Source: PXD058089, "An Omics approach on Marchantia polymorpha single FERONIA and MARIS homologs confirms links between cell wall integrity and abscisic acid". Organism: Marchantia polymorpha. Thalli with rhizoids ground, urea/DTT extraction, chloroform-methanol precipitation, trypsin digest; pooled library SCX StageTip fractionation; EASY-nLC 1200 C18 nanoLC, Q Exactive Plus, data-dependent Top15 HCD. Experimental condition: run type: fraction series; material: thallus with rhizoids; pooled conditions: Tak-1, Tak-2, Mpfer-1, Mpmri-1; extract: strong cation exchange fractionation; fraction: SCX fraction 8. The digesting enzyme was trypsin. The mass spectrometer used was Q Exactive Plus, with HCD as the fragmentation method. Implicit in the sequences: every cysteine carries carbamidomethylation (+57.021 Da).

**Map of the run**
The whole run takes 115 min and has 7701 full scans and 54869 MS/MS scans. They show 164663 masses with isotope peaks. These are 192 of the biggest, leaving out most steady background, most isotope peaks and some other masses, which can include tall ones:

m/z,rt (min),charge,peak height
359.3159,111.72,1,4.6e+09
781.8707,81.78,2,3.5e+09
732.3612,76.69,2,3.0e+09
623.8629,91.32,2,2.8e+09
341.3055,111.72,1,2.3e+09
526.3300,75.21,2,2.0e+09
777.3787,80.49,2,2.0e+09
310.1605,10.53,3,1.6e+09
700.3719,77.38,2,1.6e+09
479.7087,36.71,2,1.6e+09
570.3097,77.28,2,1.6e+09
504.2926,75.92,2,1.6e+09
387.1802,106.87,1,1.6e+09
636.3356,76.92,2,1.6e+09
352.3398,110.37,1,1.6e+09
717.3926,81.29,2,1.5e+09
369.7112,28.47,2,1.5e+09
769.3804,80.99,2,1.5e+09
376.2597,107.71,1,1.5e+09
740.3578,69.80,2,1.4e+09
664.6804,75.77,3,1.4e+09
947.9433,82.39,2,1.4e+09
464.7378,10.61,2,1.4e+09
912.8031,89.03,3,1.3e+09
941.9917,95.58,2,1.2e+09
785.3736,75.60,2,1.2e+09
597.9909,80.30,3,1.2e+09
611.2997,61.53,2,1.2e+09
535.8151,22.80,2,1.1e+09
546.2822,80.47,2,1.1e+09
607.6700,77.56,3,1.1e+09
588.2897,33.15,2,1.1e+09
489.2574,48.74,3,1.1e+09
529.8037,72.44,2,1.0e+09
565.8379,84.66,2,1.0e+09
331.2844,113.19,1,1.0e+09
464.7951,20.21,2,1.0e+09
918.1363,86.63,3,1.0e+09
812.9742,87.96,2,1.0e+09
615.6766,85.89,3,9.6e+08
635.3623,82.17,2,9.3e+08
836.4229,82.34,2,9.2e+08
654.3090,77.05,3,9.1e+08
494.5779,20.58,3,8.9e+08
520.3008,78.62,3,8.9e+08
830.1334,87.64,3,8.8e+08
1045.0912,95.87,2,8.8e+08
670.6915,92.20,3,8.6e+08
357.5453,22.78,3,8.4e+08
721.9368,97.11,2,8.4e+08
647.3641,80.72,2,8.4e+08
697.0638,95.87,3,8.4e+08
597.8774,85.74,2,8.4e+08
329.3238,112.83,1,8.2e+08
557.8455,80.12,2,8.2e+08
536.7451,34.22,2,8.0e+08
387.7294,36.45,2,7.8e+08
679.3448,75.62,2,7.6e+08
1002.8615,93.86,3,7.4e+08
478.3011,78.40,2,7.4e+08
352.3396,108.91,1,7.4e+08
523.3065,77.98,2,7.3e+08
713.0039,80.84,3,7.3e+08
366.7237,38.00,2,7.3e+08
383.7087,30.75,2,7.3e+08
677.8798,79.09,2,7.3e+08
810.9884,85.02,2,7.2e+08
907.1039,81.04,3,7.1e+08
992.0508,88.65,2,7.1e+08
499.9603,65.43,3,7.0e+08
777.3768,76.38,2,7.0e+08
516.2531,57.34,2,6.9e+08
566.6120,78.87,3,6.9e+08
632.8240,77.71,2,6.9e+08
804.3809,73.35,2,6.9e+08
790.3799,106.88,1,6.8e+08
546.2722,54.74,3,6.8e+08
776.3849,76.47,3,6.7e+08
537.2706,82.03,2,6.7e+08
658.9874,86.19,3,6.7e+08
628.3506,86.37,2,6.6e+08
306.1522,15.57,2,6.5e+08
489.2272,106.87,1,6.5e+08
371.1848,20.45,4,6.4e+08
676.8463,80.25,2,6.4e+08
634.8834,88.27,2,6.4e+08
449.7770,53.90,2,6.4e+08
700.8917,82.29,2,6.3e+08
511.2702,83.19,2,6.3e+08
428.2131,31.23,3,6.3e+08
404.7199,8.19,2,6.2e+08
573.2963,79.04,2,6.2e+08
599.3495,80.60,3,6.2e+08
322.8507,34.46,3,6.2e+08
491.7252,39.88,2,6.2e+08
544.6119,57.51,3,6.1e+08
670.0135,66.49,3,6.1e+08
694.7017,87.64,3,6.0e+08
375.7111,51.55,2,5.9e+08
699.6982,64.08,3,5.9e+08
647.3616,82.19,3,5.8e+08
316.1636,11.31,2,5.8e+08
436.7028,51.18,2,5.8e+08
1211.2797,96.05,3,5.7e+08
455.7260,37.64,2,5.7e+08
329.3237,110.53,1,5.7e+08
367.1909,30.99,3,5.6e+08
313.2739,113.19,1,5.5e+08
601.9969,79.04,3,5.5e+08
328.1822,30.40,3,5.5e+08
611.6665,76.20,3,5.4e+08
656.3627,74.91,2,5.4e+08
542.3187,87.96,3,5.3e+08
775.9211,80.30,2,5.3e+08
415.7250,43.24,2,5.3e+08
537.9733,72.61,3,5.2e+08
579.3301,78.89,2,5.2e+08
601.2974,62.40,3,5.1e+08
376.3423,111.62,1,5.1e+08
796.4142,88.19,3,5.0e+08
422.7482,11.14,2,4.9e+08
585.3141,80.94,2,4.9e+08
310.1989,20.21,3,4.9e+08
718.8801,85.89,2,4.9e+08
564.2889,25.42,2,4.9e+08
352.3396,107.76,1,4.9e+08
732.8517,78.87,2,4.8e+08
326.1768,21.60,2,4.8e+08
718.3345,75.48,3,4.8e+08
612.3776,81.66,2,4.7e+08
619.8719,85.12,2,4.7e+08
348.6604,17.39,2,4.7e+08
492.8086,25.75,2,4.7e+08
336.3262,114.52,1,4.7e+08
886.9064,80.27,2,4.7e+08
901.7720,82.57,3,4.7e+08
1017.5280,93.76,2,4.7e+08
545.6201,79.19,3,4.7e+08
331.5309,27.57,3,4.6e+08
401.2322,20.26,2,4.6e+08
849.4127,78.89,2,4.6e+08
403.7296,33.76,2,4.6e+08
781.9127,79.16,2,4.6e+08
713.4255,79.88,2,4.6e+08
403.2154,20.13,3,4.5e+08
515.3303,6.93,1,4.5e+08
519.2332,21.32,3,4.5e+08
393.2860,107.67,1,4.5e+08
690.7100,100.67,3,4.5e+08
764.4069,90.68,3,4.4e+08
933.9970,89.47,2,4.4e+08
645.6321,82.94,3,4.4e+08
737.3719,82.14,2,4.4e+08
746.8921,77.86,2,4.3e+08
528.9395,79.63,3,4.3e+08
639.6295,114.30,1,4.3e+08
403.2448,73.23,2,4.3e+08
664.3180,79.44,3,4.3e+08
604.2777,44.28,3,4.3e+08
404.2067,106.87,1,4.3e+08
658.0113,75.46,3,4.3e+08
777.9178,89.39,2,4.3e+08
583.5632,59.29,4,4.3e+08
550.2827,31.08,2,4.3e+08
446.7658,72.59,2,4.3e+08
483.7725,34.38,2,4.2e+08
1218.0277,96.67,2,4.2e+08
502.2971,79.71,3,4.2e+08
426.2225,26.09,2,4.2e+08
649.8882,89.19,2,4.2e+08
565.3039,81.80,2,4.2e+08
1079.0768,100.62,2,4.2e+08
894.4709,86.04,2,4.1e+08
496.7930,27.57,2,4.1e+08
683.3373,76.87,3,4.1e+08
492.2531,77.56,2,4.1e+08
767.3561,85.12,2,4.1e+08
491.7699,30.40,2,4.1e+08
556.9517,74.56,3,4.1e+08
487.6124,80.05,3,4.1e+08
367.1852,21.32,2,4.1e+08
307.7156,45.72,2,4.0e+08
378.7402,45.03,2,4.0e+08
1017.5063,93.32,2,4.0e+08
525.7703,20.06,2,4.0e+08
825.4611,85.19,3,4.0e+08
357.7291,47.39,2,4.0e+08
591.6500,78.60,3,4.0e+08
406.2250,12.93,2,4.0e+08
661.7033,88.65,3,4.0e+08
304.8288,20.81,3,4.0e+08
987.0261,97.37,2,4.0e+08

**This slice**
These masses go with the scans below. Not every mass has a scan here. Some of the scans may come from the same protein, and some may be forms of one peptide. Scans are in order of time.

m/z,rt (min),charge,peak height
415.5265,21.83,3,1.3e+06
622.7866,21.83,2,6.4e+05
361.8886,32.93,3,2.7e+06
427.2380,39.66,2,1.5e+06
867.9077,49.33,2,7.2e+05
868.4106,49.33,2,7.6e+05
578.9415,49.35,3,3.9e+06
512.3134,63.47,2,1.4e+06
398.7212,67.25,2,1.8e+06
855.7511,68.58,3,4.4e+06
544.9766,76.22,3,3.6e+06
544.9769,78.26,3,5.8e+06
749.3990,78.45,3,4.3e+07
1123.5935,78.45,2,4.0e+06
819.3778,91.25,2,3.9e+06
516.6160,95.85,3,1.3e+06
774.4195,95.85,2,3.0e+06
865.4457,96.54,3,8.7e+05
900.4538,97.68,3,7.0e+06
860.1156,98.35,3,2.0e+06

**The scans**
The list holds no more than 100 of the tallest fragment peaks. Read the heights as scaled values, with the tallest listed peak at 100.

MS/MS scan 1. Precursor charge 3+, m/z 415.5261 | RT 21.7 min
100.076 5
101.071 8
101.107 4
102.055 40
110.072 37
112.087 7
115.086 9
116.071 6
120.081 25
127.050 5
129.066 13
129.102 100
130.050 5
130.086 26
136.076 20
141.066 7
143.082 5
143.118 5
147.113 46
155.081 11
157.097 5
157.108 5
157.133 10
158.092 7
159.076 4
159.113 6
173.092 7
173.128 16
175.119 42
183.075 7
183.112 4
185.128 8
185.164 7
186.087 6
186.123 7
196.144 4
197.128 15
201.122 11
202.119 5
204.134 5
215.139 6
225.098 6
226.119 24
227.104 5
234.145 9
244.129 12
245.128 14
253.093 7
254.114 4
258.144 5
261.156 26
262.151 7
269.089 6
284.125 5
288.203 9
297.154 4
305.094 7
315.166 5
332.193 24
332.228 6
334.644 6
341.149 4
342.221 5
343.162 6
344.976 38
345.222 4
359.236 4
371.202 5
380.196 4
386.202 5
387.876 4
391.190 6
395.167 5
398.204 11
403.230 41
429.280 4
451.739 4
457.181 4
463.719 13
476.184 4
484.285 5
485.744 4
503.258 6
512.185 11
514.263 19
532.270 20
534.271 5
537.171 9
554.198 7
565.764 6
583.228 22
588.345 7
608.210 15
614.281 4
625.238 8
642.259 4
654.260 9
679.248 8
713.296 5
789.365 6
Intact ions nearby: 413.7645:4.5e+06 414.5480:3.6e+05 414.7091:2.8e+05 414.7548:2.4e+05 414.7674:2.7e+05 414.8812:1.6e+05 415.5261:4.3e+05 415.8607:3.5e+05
What it could be: {"NGFHDAAEAANK": "99%"}
From: 3-methyl-2-oxobutanoate hydroxymethyltransferase (Mp_6g02560, A0AAF6BMT7)
Assigned peaks: 101.107 (K immonium), 102.055 (E immonium), 110.072 (H immonium), 120.081 (F immonium), 129.102 (y1-H2O+), 130.086 (y1-NH3+), 147.113 (y1+), 202.119 (y4++), 244.129 (y2-NH3+), 261.156 (y2+), 315.166 (y3-NH3+), 332.193 (y3+), 343.162 (internal AAEA), 386.202 (y4-NH3+), 395.167 (internal HDAA), 403.230 (y4+), 457.181 (internal GFHD), 463.719 (y9++), 514.263 (y5-H2O+), 532.270 (y5+), 554.198 (b5-NH3+), 565.764 (y11++), 625.238 (b6-NH3+), 642.259 (b6+), 713.296 (b7+), 789.365 (y8+)

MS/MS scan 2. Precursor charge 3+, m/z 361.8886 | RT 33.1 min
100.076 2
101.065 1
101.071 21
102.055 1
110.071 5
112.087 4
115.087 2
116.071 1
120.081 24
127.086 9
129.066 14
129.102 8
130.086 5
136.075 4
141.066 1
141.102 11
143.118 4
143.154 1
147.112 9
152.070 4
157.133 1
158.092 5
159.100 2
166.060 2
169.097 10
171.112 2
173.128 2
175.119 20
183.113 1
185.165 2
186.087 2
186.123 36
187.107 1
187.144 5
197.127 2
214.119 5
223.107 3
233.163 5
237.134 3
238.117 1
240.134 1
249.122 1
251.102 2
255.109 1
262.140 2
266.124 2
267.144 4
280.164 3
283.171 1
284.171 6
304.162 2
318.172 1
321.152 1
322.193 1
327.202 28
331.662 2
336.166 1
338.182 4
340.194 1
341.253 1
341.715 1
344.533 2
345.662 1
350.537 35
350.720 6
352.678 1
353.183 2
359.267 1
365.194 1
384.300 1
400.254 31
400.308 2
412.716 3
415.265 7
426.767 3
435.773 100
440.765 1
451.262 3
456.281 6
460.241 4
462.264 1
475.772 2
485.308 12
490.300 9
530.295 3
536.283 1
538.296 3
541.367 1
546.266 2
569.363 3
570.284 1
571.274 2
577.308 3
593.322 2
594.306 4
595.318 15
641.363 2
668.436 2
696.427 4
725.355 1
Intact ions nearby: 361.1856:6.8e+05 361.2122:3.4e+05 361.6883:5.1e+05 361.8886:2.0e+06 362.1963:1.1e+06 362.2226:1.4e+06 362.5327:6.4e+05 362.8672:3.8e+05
What it could be: none found

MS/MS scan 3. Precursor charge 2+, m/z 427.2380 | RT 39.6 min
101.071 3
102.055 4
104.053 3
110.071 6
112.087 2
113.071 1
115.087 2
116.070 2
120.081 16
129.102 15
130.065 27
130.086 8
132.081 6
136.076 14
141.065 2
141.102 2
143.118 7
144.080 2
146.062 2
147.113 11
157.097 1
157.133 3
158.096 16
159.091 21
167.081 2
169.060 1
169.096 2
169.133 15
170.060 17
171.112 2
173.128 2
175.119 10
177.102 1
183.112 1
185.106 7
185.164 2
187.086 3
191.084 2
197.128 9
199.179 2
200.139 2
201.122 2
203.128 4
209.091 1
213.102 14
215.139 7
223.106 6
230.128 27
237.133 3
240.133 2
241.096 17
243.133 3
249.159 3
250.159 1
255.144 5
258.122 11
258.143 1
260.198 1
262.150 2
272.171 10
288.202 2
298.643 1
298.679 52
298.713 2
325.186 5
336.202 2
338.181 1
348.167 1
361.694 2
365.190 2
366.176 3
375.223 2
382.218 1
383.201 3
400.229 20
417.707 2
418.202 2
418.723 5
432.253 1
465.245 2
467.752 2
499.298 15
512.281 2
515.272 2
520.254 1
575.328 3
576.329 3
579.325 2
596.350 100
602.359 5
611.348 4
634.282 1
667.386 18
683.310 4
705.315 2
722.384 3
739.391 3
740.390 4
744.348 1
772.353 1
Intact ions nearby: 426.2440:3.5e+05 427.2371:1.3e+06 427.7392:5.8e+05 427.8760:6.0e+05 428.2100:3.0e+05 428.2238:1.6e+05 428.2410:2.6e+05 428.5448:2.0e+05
What it could be: {"WAPVQPR": "99%"}
From: SSD domain-containing protein (AXG93_4875s1070, A0A176WMK2)
Assigned peaks: 101.071 (Q immonium), 112.087 (R-NH3 immonium), 141.102 (internal AP-CO), 159.091 (W immonium), 169.096 (internal AP), 169.133 (internal PV-CO), 175.119 (y1+), 197.128 (internal PV), 230.128 (a2+), 255.144 (y2-NH3+), 258.122 (b2+), 272.171 (y2+), 298.679 (y5++), 325.186 (internal PVQ), 382.218 (y3-H2O+), 383.201 (y3-NH3+), 400.229 (y3+), 418.723 (precursor-NH3++), 499.298 (y4+), 579.325 (y5-NH3+), 596.350 (y5+), 667.386 (y6+)

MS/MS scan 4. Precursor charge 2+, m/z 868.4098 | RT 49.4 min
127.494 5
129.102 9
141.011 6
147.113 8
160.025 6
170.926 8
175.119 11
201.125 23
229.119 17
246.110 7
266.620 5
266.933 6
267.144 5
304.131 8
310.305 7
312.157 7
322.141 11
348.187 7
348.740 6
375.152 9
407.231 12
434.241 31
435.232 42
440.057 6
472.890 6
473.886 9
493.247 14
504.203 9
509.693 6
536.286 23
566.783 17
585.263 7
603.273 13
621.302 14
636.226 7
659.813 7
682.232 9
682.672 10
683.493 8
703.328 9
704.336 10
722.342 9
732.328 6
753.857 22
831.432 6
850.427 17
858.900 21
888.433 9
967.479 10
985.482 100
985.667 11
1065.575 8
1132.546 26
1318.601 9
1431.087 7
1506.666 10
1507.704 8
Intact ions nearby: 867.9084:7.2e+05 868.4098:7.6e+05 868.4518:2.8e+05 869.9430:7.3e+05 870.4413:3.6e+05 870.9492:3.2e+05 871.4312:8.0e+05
What it could be: {"EVTSGEFPSGAHTPYR selected as M+1": "99%"}
From: 3-methyl-2-oxobutanoate hydroxymethyltransferase (Mp_6g02560, A0AAF6BMT7)
Assigned peaks: 175.119 (y1+), 201.125 (a2+), 229.119 (b2+), 246.110 (internal TSG), 312.157 (b3-H2O+), 375.152 (internal TSGE), 435.232 (y3+), 493.247 (y9++), 536.286 (y4+), 566.783 (y10++), 585.263 (b6-H2O+), 603.273 (b6+), 659.813 (y12++), 703.328 (y13++), 732.328 (b7-H2O+), 753.857 (y14++), 858.900 (precursor-H2O++), 888.433 (y8+), 967.479 (y9-H2O+), 985.482 (y9+), 1132.546 (y10+), 1318.601 (y12+)

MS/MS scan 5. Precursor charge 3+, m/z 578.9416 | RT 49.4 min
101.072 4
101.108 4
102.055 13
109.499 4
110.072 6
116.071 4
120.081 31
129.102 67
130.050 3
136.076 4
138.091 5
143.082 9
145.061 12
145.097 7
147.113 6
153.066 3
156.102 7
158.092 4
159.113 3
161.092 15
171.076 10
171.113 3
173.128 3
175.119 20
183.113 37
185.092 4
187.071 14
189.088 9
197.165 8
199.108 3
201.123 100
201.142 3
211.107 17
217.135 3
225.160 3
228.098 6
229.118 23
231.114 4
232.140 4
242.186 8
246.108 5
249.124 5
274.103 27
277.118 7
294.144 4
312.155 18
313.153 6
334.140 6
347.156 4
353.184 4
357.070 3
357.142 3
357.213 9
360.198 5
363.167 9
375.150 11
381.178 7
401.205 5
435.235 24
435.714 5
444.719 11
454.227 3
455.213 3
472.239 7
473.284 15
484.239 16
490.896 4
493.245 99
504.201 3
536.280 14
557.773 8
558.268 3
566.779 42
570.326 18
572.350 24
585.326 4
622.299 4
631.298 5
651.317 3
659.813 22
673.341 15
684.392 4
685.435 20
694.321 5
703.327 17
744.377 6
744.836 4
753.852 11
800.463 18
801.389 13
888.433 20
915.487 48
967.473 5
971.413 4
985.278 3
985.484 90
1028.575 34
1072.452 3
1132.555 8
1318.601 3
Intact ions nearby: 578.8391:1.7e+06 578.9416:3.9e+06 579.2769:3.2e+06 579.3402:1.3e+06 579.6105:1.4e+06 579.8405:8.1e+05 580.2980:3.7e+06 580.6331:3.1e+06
What it could be: {"EVTSGEFPSGAHTPYR": "99%"}
From: 3-methyl-2-oxobutanoate hydroxymethyltransferase (Mp_6g02560, A0AAF6BMT7)
Assigned peaks: 102.055 (a1+), 110.072 (H immonium), 120.081 (F immonium), 136.076 (Y immonium), 145.061 (internal SG), 158.092 (y1-NH3+), 161.092 (internal TS-CO), 171.076 (internal TS-H2O), 171.113 (internal TP-CO), 175.119 (y1+), 185.092 (internal PS), 187.071 (internal GE), 189.088 (internal TS), 199.108 (internal TP), 201.123 (a2+), 211.107 (b2-H2O+), 228.098 (internal TSG-H2O), 229.118 (b2+), 246.108 (internal TSG), 249.124 (internal EF-CO), 274.103 (internal SGE), 277.118 (internal EF), 312.155 (b3-H2O+), 334.140 (internal GEF), 375.150 (internal TSGE), 401.205 (y7++), 435.235 (y3+), 435.714 (y8-H2O++), 444.719 (y8++), 484.239 (y9-H2O++), 493.245 (y9++), 536.280 (y4+), 557.773 (y10-H2O++), 558.268 (y10-NH3++), 566.779 (y10++), 622.299 (y11-H2O++), 631.298 (y11++), 659.813 (y12++), 673.341 (y5+), 694.321 (y13-H2O++), 703.327 (y13++), 744.377 (y6+), 753.852 (y14++), 888.433 (y8+), 967.473 (y9-H2O+), 985.484 (y9+), 1132.555 (y10+)

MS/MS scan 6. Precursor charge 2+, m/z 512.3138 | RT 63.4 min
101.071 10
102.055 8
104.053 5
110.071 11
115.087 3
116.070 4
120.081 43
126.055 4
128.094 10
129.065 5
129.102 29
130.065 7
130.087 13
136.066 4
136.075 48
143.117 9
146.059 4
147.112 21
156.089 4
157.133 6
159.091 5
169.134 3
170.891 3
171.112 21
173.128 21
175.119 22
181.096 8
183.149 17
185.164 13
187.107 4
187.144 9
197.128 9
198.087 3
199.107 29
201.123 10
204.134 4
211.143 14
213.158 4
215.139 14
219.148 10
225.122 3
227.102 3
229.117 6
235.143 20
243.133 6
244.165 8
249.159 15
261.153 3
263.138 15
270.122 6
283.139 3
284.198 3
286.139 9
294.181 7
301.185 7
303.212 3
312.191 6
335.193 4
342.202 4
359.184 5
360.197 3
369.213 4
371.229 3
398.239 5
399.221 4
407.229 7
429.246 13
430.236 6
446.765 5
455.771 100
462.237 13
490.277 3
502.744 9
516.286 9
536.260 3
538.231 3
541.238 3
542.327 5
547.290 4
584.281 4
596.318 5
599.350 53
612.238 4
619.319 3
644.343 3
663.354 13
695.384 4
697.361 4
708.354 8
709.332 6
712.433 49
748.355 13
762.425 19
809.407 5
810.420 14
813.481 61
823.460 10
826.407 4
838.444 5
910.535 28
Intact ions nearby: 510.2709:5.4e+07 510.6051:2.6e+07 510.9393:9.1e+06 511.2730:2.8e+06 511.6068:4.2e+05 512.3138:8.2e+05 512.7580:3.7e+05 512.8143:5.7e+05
What it could be: {"IPTIGIGAGPK": "99%"}
From: 3-methyl-2-oxobutanoate hydroxymethyltransferase (Mp_6g02560, A0AAF6BMT7)
Assigned peaks: 129.102 (y1-H2O+), 130.087 (y1-NH3+), 147.112 (y1+), 183.149 (a2+), 211.143 (b2+), 244.165 (y2+), 283.139 (internal GAGP), 284.198 (a3+), 294.181 (b3-H2O+), 301.185 (y3+), 312.191 (b3+), 369.213 (internal PTIG), 398.239 (y9-H2O++), 429.246 (y5+), 446.765 (y10-H2O++), 455.771 (y10++), 542.327 (y6+), 599.350 (y7+), 712.433 (y8+), 813.481 (y9+), 910.535 (y10+)

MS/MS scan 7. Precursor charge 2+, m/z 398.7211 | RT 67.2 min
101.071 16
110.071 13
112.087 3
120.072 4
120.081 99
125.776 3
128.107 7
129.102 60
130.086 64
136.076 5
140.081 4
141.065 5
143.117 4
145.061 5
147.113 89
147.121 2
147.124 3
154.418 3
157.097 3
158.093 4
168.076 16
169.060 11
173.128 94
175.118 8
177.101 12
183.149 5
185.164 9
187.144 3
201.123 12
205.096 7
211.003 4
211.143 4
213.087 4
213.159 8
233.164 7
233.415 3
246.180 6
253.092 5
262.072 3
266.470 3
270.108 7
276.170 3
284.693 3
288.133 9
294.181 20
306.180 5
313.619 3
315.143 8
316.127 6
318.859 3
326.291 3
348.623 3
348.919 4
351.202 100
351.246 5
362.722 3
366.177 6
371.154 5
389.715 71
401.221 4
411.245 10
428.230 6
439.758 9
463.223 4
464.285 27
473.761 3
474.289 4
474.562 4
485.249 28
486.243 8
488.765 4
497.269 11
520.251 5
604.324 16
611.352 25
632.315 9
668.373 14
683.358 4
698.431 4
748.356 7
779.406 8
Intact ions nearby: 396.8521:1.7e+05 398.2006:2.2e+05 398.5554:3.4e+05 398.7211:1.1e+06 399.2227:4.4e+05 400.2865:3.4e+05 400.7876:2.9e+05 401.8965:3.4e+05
What it could be: {"QGFLGFK": "99%"}
From: Uncharacterized protein (Mp_4g16280, A0AAF6BAG4)
Assigned peaks: 101.071 (a1+), 120.081 (F immonium), 129.102 (y1-H2O+), 130.086 (y1-NH3+), 147.113 (y1+), 158.093 (a2+), 168.076 (b2-H2O+), 169.060 (b2-NH3+), 177.101 (internal GF-CO), 205.096 (internal GF), 276.170 (y2-H2O+), 294.181 (y2+), 306.180 (y5++), 315.143 (b3-H2O+), 316.127 (b3-NH3+), 351.202 (y3+), 389.715 (precursor-H2O++), 428.230 (b4-H2O+), 464.285 (y4+), 485.249 (b5-H2O+), 611.352 (y5+), 632.315 (b6-H2O+), 668.373 (y6+)

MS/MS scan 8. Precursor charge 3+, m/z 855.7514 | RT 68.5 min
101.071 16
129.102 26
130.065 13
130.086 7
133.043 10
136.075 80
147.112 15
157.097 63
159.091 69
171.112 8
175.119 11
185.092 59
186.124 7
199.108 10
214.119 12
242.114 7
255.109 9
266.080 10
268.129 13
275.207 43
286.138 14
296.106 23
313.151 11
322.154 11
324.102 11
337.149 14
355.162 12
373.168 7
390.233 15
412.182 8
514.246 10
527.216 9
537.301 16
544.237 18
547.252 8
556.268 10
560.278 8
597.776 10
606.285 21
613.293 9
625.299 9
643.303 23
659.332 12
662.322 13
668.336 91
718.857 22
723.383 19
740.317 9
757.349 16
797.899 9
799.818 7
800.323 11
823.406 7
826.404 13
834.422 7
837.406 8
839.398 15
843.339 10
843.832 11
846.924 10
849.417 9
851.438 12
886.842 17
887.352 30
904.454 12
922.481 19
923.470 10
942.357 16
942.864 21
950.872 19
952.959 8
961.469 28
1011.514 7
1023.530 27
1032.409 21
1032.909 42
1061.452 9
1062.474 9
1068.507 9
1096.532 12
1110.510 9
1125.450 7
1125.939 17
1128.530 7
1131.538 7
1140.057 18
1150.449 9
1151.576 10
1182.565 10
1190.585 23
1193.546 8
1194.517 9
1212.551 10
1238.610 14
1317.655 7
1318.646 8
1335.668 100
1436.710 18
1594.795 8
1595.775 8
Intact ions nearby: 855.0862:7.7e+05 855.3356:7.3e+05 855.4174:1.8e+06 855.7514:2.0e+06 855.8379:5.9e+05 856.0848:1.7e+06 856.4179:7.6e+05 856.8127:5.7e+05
What it could be: {"SPTSGNVNVNGTTPSQTAQWFDKK selected as M+1": "99%"}
From: Uncharacterized protein (Mp_4g16280, A0AAF6BAG4)
Assigned peaks: 101.071 (Q immonium), 129.102 (y1-H2O+), 130.086 (y1-NH3+), 147.112 (y1+), 157.097 (a2+), 159.091 (W immonium), 171.112 (internal PT-CO), 185.092 (b2+), 186.124 (internal NV-CO), 199.108 (internal PT), 214.119 (internal NV), 268.129 (b3-H2O+), 275.207 (y2+), 286.138 (b3+), 313.151 (internal PSQ), 355.162 (b4-H2O+), 373.168 (b4+), 390.233 (y3+), 412.182 (b5-H2O+), 527.216 (b6-NH3+), 537.301 (y4+), 544.237 (b6+), 556.268 (internal PTSGNV), 613.293 (internal PSQTAQ), 625.299 (b7-H2O+), 643.303 (b7+), 659.332 (y11-H2O++), 668.336 (y11++), 718.857 (y12++), 723.383 (y5+), 740.317 (b8-NH3+), 757.349 (b8+), 797.899 (y14++), 826.404 (y23+++), 834.422 (y6-NH3+), 839.398 (b9-NH3+), 849.417 (precursor-H2O+++), 851.438 (y6+), 904.454 (y16++), 922.481 (y7+), 952.959 (y17-NH3++), 961.469 (y17++), 1023.530 (y8+), 1096.532 (y20++), 1110.510 (b12-H2O+), 1128.530 (b12+), 1131.538 (y21-NH3++), 1140.057 (y21++), 1151.576 (y9+), 1190.585 (y22++), 1212.551 (b13-NH3+), 1238.610 (y10+), 1317.655 (y11-H2O+), 1318.646 (y11-NH3+), 1335.668 (y11+), 1436.710 (y12+), 1594.795 (y14+)

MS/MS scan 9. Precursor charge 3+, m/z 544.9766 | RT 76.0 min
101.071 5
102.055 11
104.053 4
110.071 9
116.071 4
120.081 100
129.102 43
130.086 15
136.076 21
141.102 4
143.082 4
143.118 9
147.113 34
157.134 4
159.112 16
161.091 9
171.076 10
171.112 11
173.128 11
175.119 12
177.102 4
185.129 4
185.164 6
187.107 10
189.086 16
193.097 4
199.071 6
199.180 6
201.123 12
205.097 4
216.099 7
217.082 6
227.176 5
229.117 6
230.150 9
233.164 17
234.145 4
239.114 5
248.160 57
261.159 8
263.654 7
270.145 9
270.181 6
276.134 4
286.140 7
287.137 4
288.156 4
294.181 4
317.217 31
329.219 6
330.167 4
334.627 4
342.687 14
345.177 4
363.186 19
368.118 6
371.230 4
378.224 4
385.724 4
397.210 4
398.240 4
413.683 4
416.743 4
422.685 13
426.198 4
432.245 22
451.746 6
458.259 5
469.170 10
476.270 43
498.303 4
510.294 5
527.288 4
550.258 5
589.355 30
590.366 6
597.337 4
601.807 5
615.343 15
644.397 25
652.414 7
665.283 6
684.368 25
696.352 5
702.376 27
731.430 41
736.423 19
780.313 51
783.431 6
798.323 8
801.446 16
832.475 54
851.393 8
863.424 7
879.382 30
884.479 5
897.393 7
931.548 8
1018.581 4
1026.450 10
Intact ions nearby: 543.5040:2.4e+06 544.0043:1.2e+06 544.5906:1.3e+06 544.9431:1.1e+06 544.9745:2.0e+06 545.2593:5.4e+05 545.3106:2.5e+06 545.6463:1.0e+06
What it could be: {"KSISQASVTSVIDGLK": "99%"}
From: Uncharacterized protein (Mp_4g16280, A0AAF6BAG4)
Assigned peaks: 101.071 (Q immonium), 129.102 (y1-H2O+), 130.086 (y1-NH3+), 147.113 (y1+), 159.112 (y3++), 263.654 (b5-H2O++), 270.145 (internal SIS-H2O), 286.140 (internal IDG), 287.137 (internal SQA), 288.156 (internal SIS), 317.217 (y3+), 329.219 (b3+), 342.687 (b7-H2O++), 398.240 (b4-H2O+), 416.743 (y8++), 432.245 (y4+), 451.746 (b9++), 527.288 (b5-NH3+), 597.337 (b6-H2O+), 615.343 (b6+), 644.397 (y6+), 684.368 (b7-H2O+), 702.376 (b7+), 731.430 (y7+), 783.431 (b8-H2O+), 801.446 (b8+), 832.475 (y8+), 884.479 (b9-H2O+), 931.548 (y9+), 1018.581 (y10+)

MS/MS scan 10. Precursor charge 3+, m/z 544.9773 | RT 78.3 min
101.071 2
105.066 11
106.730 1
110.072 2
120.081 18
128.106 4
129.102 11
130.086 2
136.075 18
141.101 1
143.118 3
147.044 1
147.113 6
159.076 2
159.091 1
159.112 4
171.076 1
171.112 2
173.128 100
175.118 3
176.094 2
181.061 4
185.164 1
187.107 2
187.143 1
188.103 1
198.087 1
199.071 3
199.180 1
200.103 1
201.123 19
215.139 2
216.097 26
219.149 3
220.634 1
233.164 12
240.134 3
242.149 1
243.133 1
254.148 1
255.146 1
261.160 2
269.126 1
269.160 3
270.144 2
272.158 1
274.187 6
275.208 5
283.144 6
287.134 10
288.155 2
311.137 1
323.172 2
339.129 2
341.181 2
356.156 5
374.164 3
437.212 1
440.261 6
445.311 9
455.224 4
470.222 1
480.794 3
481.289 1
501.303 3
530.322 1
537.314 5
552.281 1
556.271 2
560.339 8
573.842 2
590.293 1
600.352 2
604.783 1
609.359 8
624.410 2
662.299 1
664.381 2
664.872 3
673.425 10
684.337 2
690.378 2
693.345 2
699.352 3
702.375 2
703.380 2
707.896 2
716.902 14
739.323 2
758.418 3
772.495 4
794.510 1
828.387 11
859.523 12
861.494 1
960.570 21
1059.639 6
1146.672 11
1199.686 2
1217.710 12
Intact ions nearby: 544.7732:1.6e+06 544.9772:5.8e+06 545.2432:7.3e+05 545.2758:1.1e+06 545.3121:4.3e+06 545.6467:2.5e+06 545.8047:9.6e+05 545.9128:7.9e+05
What it could be: {"SISQASVTSVIDGLKK": "99%"}
From: Uncharacterized protein (Mp_4g16280, A0AAF6BAG4)
Assigned peaks: 101.071 (Q immonium), 129.102 (y1-H2O+), 130.086 (y1-NH3+), 143.118 (internal GL-CO), 147.113 (y1+), 159.076 (internal AS), 159.112 (internal SV-CO), 171.112 (internal GL), 173.128 (a2+), 187.107 (internal SV), 188.103 (internal SQ-CO), 198.087 (internal SQ-H2O), 200.103 (internal QA), 201.123 (b2+), 216.097 (internal SQ), 269.126 (internal SQA-H2O), 270.144 (b3-H2O+), 272.158 (y5-NH3++), 275.208 (y2+), 287.134 (internal SQA), 288.155 (b3+), 374.164 (internal SQAS), 445.311 (y4+), 470.222 (b5-NH3+), 480.794 (y9++), 530.322 (y10++), 556.271 (b6-H2O+), 560.339 (y5+), 573.842 (y11++), 600.352 (y12-H2O++), 609.359 (y12++), 664.381 (y13-H2O++), 664.872 (y13-NH3++), 673.425 (y6+), 707.896 (y14-H2O++), 716.902 (y14++), 772.495 (y7+), 859.523 (y8+), 960.570 (y9+), 1059.639 (y10+), 1146.672 (y11+), 1199.686 (y12-H2O+), 1217.710 (y12+)

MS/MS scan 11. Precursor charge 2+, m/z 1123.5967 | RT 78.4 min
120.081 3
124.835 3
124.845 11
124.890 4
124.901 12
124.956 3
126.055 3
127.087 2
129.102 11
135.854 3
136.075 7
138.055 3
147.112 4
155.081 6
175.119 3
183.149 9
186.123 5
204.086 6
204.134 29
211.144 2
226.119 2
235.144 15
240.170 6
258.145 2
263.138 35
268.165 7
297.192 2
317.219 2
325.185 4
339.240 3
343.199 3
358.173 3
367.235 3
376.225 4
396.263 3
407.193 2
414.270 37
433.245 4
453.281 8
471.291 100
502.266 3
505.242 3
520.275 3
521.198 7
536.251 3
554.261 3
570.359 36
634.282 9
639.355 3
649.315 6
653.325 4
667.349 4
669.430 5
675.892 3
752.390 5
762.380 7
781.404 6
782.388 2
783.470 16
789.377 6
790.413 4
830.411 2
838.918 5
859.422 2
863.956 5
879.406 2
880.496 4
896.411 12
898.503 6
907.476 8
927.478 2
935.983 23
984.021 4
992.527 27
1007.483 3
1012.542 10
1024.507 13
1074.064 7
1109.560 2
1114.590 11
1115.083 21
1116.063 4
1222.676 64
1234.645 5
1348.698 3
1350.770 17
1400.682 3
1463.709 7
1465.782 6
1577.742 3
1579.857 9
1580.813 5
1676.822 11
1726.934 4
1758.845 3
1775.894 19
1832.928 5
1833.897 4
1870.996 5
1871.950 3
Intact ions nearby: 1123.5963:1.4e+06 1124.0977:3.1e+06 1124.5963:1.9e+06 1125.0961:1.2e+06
What it could be: {"VYIGSFNDKPINDNVVGPIGK": "99%"}
From: Uncharacterized protein (Mp_4g16280, A0AAF6BAG4)
Assigned peaks: 120.081 (F immonium), 127.087 (internal GP-CO), 129.102 (y1-H2O+), 136.075 (Y immonium), 147.112 (y1+), 155.081 (internal GP), 183.149 (internal PI-CO), 186.123 (y2-H2O+), 204.134 (y2+), 211.144 (internal PI), 235.144 (a2+), 258.145 (internal IGS), 263.138 (b2+), 268.165 (internal GPI), 317.219 (y3+), 325.185 (internal PIN), 339.240 (internal KPI), 358.173 (internal NDK), 367.235 (internal VGPI), 376.225 (b3+), 396.263 (y4-H2O+), 414.270 (y4+), 433.245 (b4+), 453.281 (internal KPIN), 471.291 (y5+), 502.266 (b5-H2O+), 505.242 (internal FNDK), 520.275 (b5+), 570.359 (y6+), 653.325 (internal PINDNV), 667.349 (b6+), 669.430 (y7+), 675.892 (y13++), 783.470 (y8+), 789.377 (b14++), 790.413 (y15++), 830.411 (b15-NH3++), 838.918 (b15++), 863.956 (y16++), 880.496 (y9-H2O+), 896.411 (b8+), 898.503 (y9+), 907.476 (y17++), 927.478 (y18-NH3++), 935.983 (y18++), 984.021 (y19-NH3++), 992.527 (y19++), 1007.483 (b9-NH3+), 1012.542 (y10+), 1024.507 (b9+), 1074.064 (y20++), 1114.590 (precursor-H2O++), 1115.083 (precursor-NH3++), 1222.676 (y12+), 1234.645 (b11+), 1348.698 (b12+), 1350.770 (y13+), 1463.709 (b13+), 1465.782 (y14+), 1577.742 (b14+), 1579.857 (y15+), 1676.822 (b15+), 1726.934 (y16+), 1758.845 (b16-NH3+), 1775.894 (b16+), 1832.928 (b17+)

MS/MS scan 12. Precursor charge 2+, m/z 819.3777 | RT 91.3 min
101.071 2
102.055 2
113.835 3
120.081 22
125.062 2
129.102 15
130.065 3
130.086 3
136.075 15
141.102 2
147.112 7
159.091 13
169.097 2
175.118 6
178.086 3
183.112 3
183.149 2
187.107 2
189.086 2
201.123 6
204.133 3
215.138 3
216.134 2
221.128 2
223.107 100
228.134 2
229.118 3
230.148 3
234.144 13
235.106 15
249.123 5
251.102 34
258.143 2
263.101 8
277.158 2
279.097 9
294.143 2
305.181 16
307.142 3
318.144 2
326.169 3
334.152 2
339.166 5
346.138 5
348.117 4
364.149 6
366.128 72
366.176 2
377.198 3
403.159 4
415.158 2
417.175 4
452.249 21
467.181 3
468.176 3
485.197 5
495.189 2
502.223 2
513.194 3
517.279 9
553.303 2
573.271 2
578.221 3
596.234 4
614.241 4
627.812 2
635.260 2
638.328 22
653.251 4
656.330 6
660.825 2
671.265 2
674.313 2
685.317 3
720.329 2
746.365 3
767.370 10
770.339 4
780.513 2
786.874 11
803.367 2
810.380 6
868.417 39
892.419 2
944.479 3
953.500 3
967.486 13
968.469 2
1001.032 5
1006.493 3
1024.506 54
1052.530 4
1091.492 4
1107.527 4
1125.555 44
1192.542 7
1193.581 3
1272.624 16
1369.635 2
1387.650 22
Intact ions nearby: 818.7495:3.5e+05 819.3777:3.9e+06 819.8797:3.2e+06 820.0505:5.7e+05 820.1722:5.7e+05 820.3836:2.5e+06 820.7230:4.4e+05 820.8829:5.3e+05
What it could be: {"SYDFTGVTEWFASK": "99%"}
From: Uncharacterized protein (Mp_4g16280, A0AAF6BAG4)
Assigned peaks: 102.055 (E immonium), 120.081 (F immonium), 129.102 (y1-H2O+), 130.086 (y1-NH3+), 136.075 (Y immonium), 147.112 (y1+), 159.091 (W immonium), 183.112 (internal VT-H2O), 201.123 (internal VT), 216.134 (y2-H2O+), 221.128 (internal FT-CO), 223.107 (a2+), 234.144 (y2+), 235.106 (internal DF-CO), 249.123 (internal FT), 251.102 (b2+), 258.143 (internal TGV), 263.101 (internal DF), 279.097 (internal YD), 305.181 (y3+), 334.152 (internal WF), 346.138 (internal DFT-H2O), 348.117 (b3-H2O+), 364.149 (internal DFT), 366.128 (b3+), 417.175 (internal TEW), 452.249 (y4+), 495.189 (b4-H2O+), 513.194 (b4+), 596.234 (b5-H2O+), 614.241 (b5+), 627.812 (y11-H2O++), 638.328 (y5+), 653.251 (b6-H2O+), 671.265 (b6+), 685.317 (y12-H2O++), 767.370 (y6+), 770.339 (b7+), 868.417 (y7+), 967.486 (y8+), 1006.493 (y9-H2O+), 1024.506 (y9+), 1125.555 (y10+), 1272.624 (y11+), 1369.635 (y12-H2O+), 1387.650 (y12+)

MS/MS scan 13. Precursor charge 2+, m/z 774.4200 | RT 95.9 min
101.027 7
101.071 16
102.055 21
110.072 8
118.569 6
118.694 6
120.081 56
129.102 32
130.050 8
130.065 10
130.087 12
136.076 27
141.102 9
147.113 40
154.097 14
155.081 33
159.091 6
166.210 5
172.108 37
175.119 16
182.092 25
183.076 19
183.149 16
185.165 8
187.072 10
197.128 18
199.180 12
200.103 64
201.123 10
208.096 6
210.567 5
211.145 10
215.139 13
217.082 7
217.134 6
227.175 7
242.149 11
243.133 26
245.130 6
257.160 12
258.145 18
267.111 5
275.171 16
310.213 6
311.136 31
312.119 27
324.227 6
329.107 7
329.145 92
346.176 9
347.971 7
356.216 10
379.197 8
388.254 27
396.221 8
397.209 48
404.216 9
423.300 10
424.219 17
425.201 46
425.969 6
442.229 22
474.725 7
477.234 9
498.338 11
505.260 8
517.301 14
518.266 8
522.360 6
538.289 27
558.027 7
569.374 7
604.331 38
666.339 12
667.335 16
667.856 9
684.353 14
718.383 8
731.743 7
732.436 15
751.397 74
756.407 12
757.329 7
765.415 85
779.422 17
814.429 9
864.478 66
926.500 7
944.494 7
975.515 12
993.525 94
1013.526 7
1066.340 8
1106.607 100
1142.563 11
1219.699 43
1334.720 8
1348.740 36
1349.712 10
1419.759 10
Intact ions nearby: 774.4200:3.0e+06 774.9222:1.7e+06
What it could be: {"QAEILEIFSELQK": "99%"}
From: SSD domain-containing protein (AXG93_4875s1070, A0A176WMK2)
Assigned peaks: 101.071 (a1+), 102.055 (E immonium), 120.081 (F immonium), 129.102 (y1-H2O+), 130.087 (y1-NH3+), 147.113 (y1+), 172.108 (a2+), 182.092 (b2-H2O+), 183.076 (b2-NH3+), 199.180 (internal IL-CO), 200.103 (b2+), 215.139 (internal EI-CO), 217.082 (internal SE), 227.175 (internal IL), 242.149 (internal LQ), 243.133 (internal EI), 257.160 (y2-H2O+), 258.145 (y2-NH3+), 275.171 (y2+), 311.136 (b3-H2O+), 312.119 (b3-NH3+), 329.145 (b3+), 356.216 (internal EIL), 388.254 (y3+), 424.219 (b4-H2O+), 425.201 (b4-NH3+), 442.229 (b4+), 477.234 (internal EIFS), 517.301 (y4+), 538.289 (b5-NH3+), 604.331 (y5+), 666.339 (b6-H2O+), 667.335 (b6-NH3+), 684.353 (b6+), 751.397 (y6+), 765.415 (precursor-H2O++), 779.422 (b7-H2O+), 864.478 (y7+), 926.500 (b8-H2O+), 944.494 (b8+), 975.515 (y8-H2O+), 993.525 (y8+), 1013.526 (b9-H2O+), 1106.607 (y9+), 1142.563 (b10-H2O+), 1219.699 (y10+), 1348.740 (y11+), 1419.759 (y12+)

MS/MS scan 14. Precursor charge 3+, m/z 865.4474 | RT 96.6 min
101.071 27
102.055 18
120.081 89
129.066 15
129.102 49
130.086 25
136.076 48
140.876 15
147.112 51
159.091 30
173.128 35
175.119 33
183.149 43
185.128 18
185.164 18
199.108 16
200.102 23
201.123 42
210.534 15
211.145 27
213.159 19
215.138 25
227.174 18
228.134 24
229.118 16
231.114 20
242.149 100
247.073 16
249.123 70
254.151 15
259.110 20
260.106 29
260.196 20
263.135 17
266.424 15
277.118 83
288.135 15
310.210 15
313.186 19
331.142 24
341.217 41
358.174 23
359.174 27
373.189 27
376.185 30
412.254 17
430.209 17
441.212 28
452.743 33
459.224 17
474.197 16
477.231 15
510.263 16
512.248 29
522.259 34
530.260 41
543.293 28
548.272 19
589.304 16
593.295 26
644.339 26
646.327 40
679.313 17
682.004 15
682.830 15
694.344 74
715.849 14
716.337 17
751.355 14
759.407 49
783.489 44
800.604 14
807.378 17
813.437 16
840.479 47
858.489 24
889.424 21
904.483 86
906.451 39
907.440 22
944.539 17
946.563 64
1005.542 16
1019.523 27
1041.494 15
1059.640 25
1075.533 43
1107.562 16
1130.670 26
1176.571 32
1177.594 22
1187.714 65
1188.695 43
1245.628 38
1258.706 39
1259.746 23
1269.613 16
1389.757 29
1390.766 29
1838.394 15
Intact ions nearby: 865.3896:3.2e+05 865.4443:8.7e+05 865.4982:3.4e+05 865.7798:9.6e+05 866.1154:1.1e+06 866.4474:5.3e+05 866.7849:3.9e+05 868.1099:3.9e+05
What it could be: {"EFVTAMQVISLAQTGNPITADM(+15.99)LK": "99%"}
From: Uncharacterized protein (Mp_4g16280, A0AAF6BAG4)
Assigned peaks: 101.071 (Q immonium), 102.055 (a1+), 120.081 (F immonium), 129.102 (y1-H2O+), 130.086 (y1-NH3+), 147.112 (y1+), 249.123 (a2+), 259.110 (b2-H2O+), 260.196 (y2+), 277.118 (b2+), 313.186 (internal LAQ), 331.142 (internal AMQ), 358.174 (b3-H2O+), 359.174 (internal MQV), 376.185 (b3+), 430.209 (internal AMQV), 452.743 (y8++), 459.224 (b4-H2O+), 477.231 (b4+), 522.259 (y4+), 530.260 (b5-H2O+), 548.272 (b5+), 593.295 (y5+), 679.313 (b6+), 694.344 (y6+), 807.378 (b7+), 840.479 (y8-CH4SO+), 889.424 (b8-NH3+), 904.483 (y8+), 906.451 (b8+), 1019.523 (b9+), 1075.533 (y10+), 1176.571 (y11+)
Further peaks fit a co-eluting peptide: GAIVMAGAIYPIVDVLK/2 at m/z 865.50, with 129.066 (b2+), 242.149 (b3+), 341.217 (b4+), 543.293 (b6+), 946.563 (y8+), 1059.640 (y9+)

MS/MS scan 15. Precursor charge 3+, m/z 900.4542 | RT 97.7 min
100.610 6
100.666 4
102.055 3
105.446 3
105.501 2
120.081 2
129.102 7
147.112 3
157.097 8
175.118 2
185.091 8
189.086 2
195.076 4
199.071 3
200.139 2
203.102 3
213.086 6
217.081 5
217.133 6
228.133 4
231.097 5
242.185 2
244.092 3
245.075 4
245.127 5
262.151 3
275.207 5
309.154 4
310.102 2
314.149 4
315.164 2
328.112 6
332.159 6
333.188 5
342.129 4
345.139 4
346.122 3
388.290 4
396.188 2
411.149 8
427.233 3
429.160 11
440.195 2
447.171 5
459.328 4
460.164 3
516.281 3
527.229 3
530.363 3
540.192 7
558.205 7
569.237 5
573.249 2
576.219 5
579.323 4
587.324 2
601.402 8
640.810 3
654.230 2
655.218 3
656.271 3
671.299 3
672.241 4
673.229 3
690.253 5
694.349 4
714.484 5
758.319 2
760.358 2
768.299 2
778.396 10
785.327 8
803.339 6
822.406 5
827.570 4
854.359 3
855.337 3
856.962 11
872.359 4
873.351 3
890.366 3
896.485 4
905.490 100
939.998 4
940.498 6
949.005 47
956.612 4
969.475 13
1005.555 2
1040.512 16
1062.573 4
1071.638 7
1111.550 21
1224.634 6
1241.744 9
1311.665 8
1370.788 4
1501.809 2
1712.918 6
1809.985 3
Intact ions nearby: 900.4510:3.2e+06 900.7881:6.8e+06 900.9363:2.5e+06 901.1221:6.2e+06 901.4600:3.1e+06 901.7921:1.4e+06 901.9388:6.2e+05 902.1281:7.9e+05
What it could be: {"ETDTENISPPNMEGLDELIAAALKK": "99%"}
From: Uncharacterized protein (Mp_4g16280, A0AAF6BAG4)
Assigned peaks: 102.055 (a1+), 129.102 (y1-H2O+), 147.112 (y1+), 157.097 (internal SP-CO), 185.091 (internal SP), 189.086 (internal TD-CO), 199.071 (internal TD-H2O), 200.139 (internal NI-CO), 203.102 (a2+), 213.086 (b2-H2O+), 217.081 (internal TD), 228.133 (internal NI), 231.097 (b2+), 242.185 (internal LK), 244.092 (internal EN), 245.075 (internal DE), 275.207 (y2+), 309.154 (internal PPN), 315.164 (internal NIS), 328.112 (b3-H2O+), 345.139 (internal TEN), 346.122 (b3+), 388.290 (y3+), 396.188 (internal SPPN), 429.160 (b4-H2O+), 440.195 (internal PPNM), 447.171 (b4+), 459.328 (y4+), 460.164 (internal DTEN), 530.363 (y5+), 558.205 (b5-H2O+), 569.237 (internal PPNME), 576.219 (b5+), 601.402 (y6+), 672.241 (b6-H2O+), 673.229 (b6-NH3+), 690.253 (b6+), 714.484 (y7+), 785.327 (b7-H2O+), 803.339 (b7+), 827.570 (y8+), 856.962 (y16++), 872.359 (b8-H2O+), 873.351 (b8-NH3+), 890.366 (b8+), 896.485 (y17-H2O++), 905.490 (y17++), 939.998 (y18-H2O++), 940.498 (y18-NH3++), 949.005 (y18++), 956.612 (y9+), 1005.555 (y19++), 1062.573 (y20++), 1071.638 (y10+), 1241.744 (y12+), 1370.788 (y13+), 1501.809 (y14+), 1712.918 (y16+), 1809.985 (y17+)

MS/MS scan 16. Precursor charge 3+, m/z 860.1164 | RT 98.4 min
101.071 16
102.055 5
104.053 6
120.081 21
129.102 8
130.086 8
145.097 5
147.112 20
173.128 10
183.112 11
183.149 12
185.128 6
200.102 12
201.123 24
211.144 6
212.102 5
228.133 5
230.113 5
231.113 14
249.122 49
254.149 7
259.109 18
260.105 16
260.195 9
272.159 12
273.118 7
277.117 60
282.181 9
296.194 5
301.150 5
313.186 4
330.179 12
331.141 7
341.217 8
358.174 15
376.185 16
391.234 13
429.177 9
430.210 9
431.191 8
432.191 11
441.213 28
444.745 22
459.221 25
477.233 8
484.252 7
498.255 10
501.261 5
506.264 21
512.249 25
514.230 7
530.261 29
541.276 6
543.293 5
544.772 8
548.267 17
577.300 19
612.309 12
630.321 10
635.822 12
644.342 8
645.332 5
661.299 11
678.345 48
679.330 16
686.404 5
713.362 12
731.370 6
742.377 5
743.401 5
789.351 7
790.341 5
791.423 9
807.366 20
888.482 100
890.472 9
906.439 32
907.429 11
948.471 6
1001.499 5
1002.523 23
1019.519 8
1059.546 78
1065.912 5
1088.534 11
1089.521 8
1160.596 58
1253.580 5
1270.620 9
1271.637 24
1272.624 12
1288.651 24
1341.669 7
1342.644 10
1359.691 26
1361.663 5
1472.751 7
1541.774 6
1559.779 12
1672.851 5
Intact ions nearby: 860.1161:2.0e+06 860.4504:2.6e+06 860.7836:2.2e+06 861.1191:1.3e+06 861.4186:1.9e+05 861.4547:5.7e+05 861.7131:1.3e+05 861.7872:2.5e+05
Against scan 14, the neutral mass is about 15.99 Da lighter. Recurring here: that scan's b3+, b4+, b5+, b7+, b8+, b9+, y1+ and y2+. Moved by the same mass, divided by the ion's charge: that scan's y4+ to 506.264, y5+ to 577.300, y6+ to 678.345, y8+ to 888.482, y8++ to 444.745.
What it could be: {"EFVTAMQVISLAQTGNPITADMLK": "99%"}
From: Uncharacterized protein (Mp_4g16280, A0AAF6BAG4)
Assigned peaks: 101.071 (Q immonium), 102.055 (a1+), 104.053 (M immonium), 120.081 (F immonium), 129.102 (y1-H2O+), 130.086 (y1-NH3+), 147.112 (y1+), 173.128 (internal VT-CO), 183.112 (internal VT-H2O), 183.149 (internal PI-CO), 185.128 (internal LA), 200.102 (internal AQ), 201.123 (internal VT), 211.144 (internal PI), 212.102 (internal NP), 228.133 (internal QV), 230.113 (internal QT), 249.122 (a2+), 254.149 (internal VTA-H2O), 259.109 (b2-H2O+), 260.105 (internal MQ), 260.195 (y2+), 272.159 (internal VTA), 273.118 (internal TGN), 277.117 (b2+), 301.150 (internal AQT), 313.186 (internal LAQ), 331.141 (internal AMQ), 341.217 (internal QVI), 358.174 (b3-H2O+), 376.185 (b3+), 391.234 (y3+), 430.210 (internal AMQV), 431.191 (internal ADML), 432.191 (internal TAMQ), 444.745 (y8++), 459.221 (b4-H2O+), 477.233 (b4+), 498.255 (internal PITAD), 506.264 (y4+), 530.261 (b5-H2O+), 548.267 (b5+), 577.300 (y5+), 635.822 (y12-H2O++), 661.299 (b6-H2O+), 678.345 (y6+), 789.351 (b7-H2O+), 790.341 (b7-NH3+), 791.423 (y7+), 807.366 (b7+), 888.482 (y8+), 906.439 (b8+), 1001.499 (b9-H2O+), 1002.523 (y9+), 1019.519 (b9+), 1059.546 (y10+), 1088.534 (b10-H2O+), 1089.521 (b10-NH3+), 1160.596 (y11+), 1271.637 (y12-NH3+), 1288.651 (y12+), 1341.669 (y13-H2O+), 1359.691 (y13+), 1541.774 (y15-H2O+)

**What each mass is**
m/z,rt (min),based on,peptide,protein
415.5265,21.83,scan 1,NGFHDAAEAANK,3-methyl-2-oxobutanoate hydroxymethyltransferase (A0AAF6BMT7)
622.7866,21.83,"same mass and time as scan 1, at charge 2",NGFHDAAEAANK,3-methyl-2-oxobutanoate hydroxymethyltransferase (A0AAF6BMT7)
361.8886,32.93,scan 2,unknown,-
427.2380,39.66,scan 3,WAPVQPR,SSD domain-containing protein (A0A176WMK2)
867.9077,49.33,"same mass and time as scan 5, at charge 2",EVTSGEFPSGAHTPYR,3-methyl-2-oxobutanoate hydroxymethyltransferase (A0AAF6BMT7)
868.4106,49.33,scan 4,EVTSGEFPSGAHTPYR selected as M+1,3-methyl-2-oxobutanoate hydroxymethyltransferase (A0AAF6BMT7)
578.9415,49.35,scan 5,EVTSGEFPSGAHTPYR,3-methyl-2-oxobutanoate hydroxymethyltransferase (A0AAF6BMT7)
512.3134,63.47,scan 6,IPTIGIGAGPK,3-methyl-2-oxobutanoate hydroxymethyltransferase (A0AAF6BMT7)
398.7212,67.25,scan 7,QGFLGFK,Uncharacterized protein (A0AAF6BAG4)
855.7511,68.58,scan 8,SPTSGNVNVNGTTPSQTAQWFDKK selected as M+1,Uncharacterized protein (A0AAF6BAG4)
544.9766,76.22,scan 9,KSISQASVTSVIDGLK,Uncharacterized protein (A0AAF6BAG4)
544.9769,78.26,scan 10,SISQASVTSVIDGLKK,Uncharacterized protein (A0AAF6BAG4)
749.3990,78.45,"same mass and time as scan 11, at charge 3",VYIGSFNDKPINDNVVGPIGK,Uncharacterized protein (A0AAF6BAG4)
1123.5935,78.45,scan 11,VYIGSFNDKPINDNVVGPIGK,Uncharacterized protein (A0AAF6BAG4)
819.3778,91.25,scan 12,SYDFTGVTEWFASK,Uncharacterized protein (A0AAF6BAG4)
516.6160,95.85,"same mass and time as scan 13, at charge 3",QAEILEIFSELQK,SSD domain-containing protein (A0A176WMK2)
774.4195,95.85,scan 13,QAEILEIFSELQK,SSD domain-containing protein (A0A176WMK2)
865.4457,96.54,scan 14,EFVTAMQVISLAQTGNPITADM(+15.99)LK,Uncharacterized protein (A0AAF6BAG4)
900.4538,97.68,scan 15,ETDTENISPPNMEGLDELIAAALKK,Uncharacterized protein (A0AAF6BAG4)
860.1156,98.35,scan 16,EFVTAMQVISLAQTGNPITADMLK,Uncharacterized protein (A0AAF6BAG4)

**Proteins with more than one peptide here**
- Scans 1, 4, 5 and 6: 3 peptides of 3-methyl-2-oxobutanoate hydroxymethyltransferase (Mp_6g02560, A0AAF6BMT7). These scans cover residues 283-293, 341-356 and 372-383 of its 401 residues.
- Scans 3 and 13: 2 peptides of SSD domain-containing protein (AXG93_4875s1070, A0A176WMK2). These scans cover residues 826-838 and 842-848 of its 1176 residues.
- Scans 7, 8, 9, 10, 11, 12, 14, 15 and 16: 8 peptides of Uncharacterized protein (Mp_4g16280, A0AAF6BAG4). These scans cover residues 65-120, 123-146, 150-166, 307-320 and 391-411 of its 545 residues.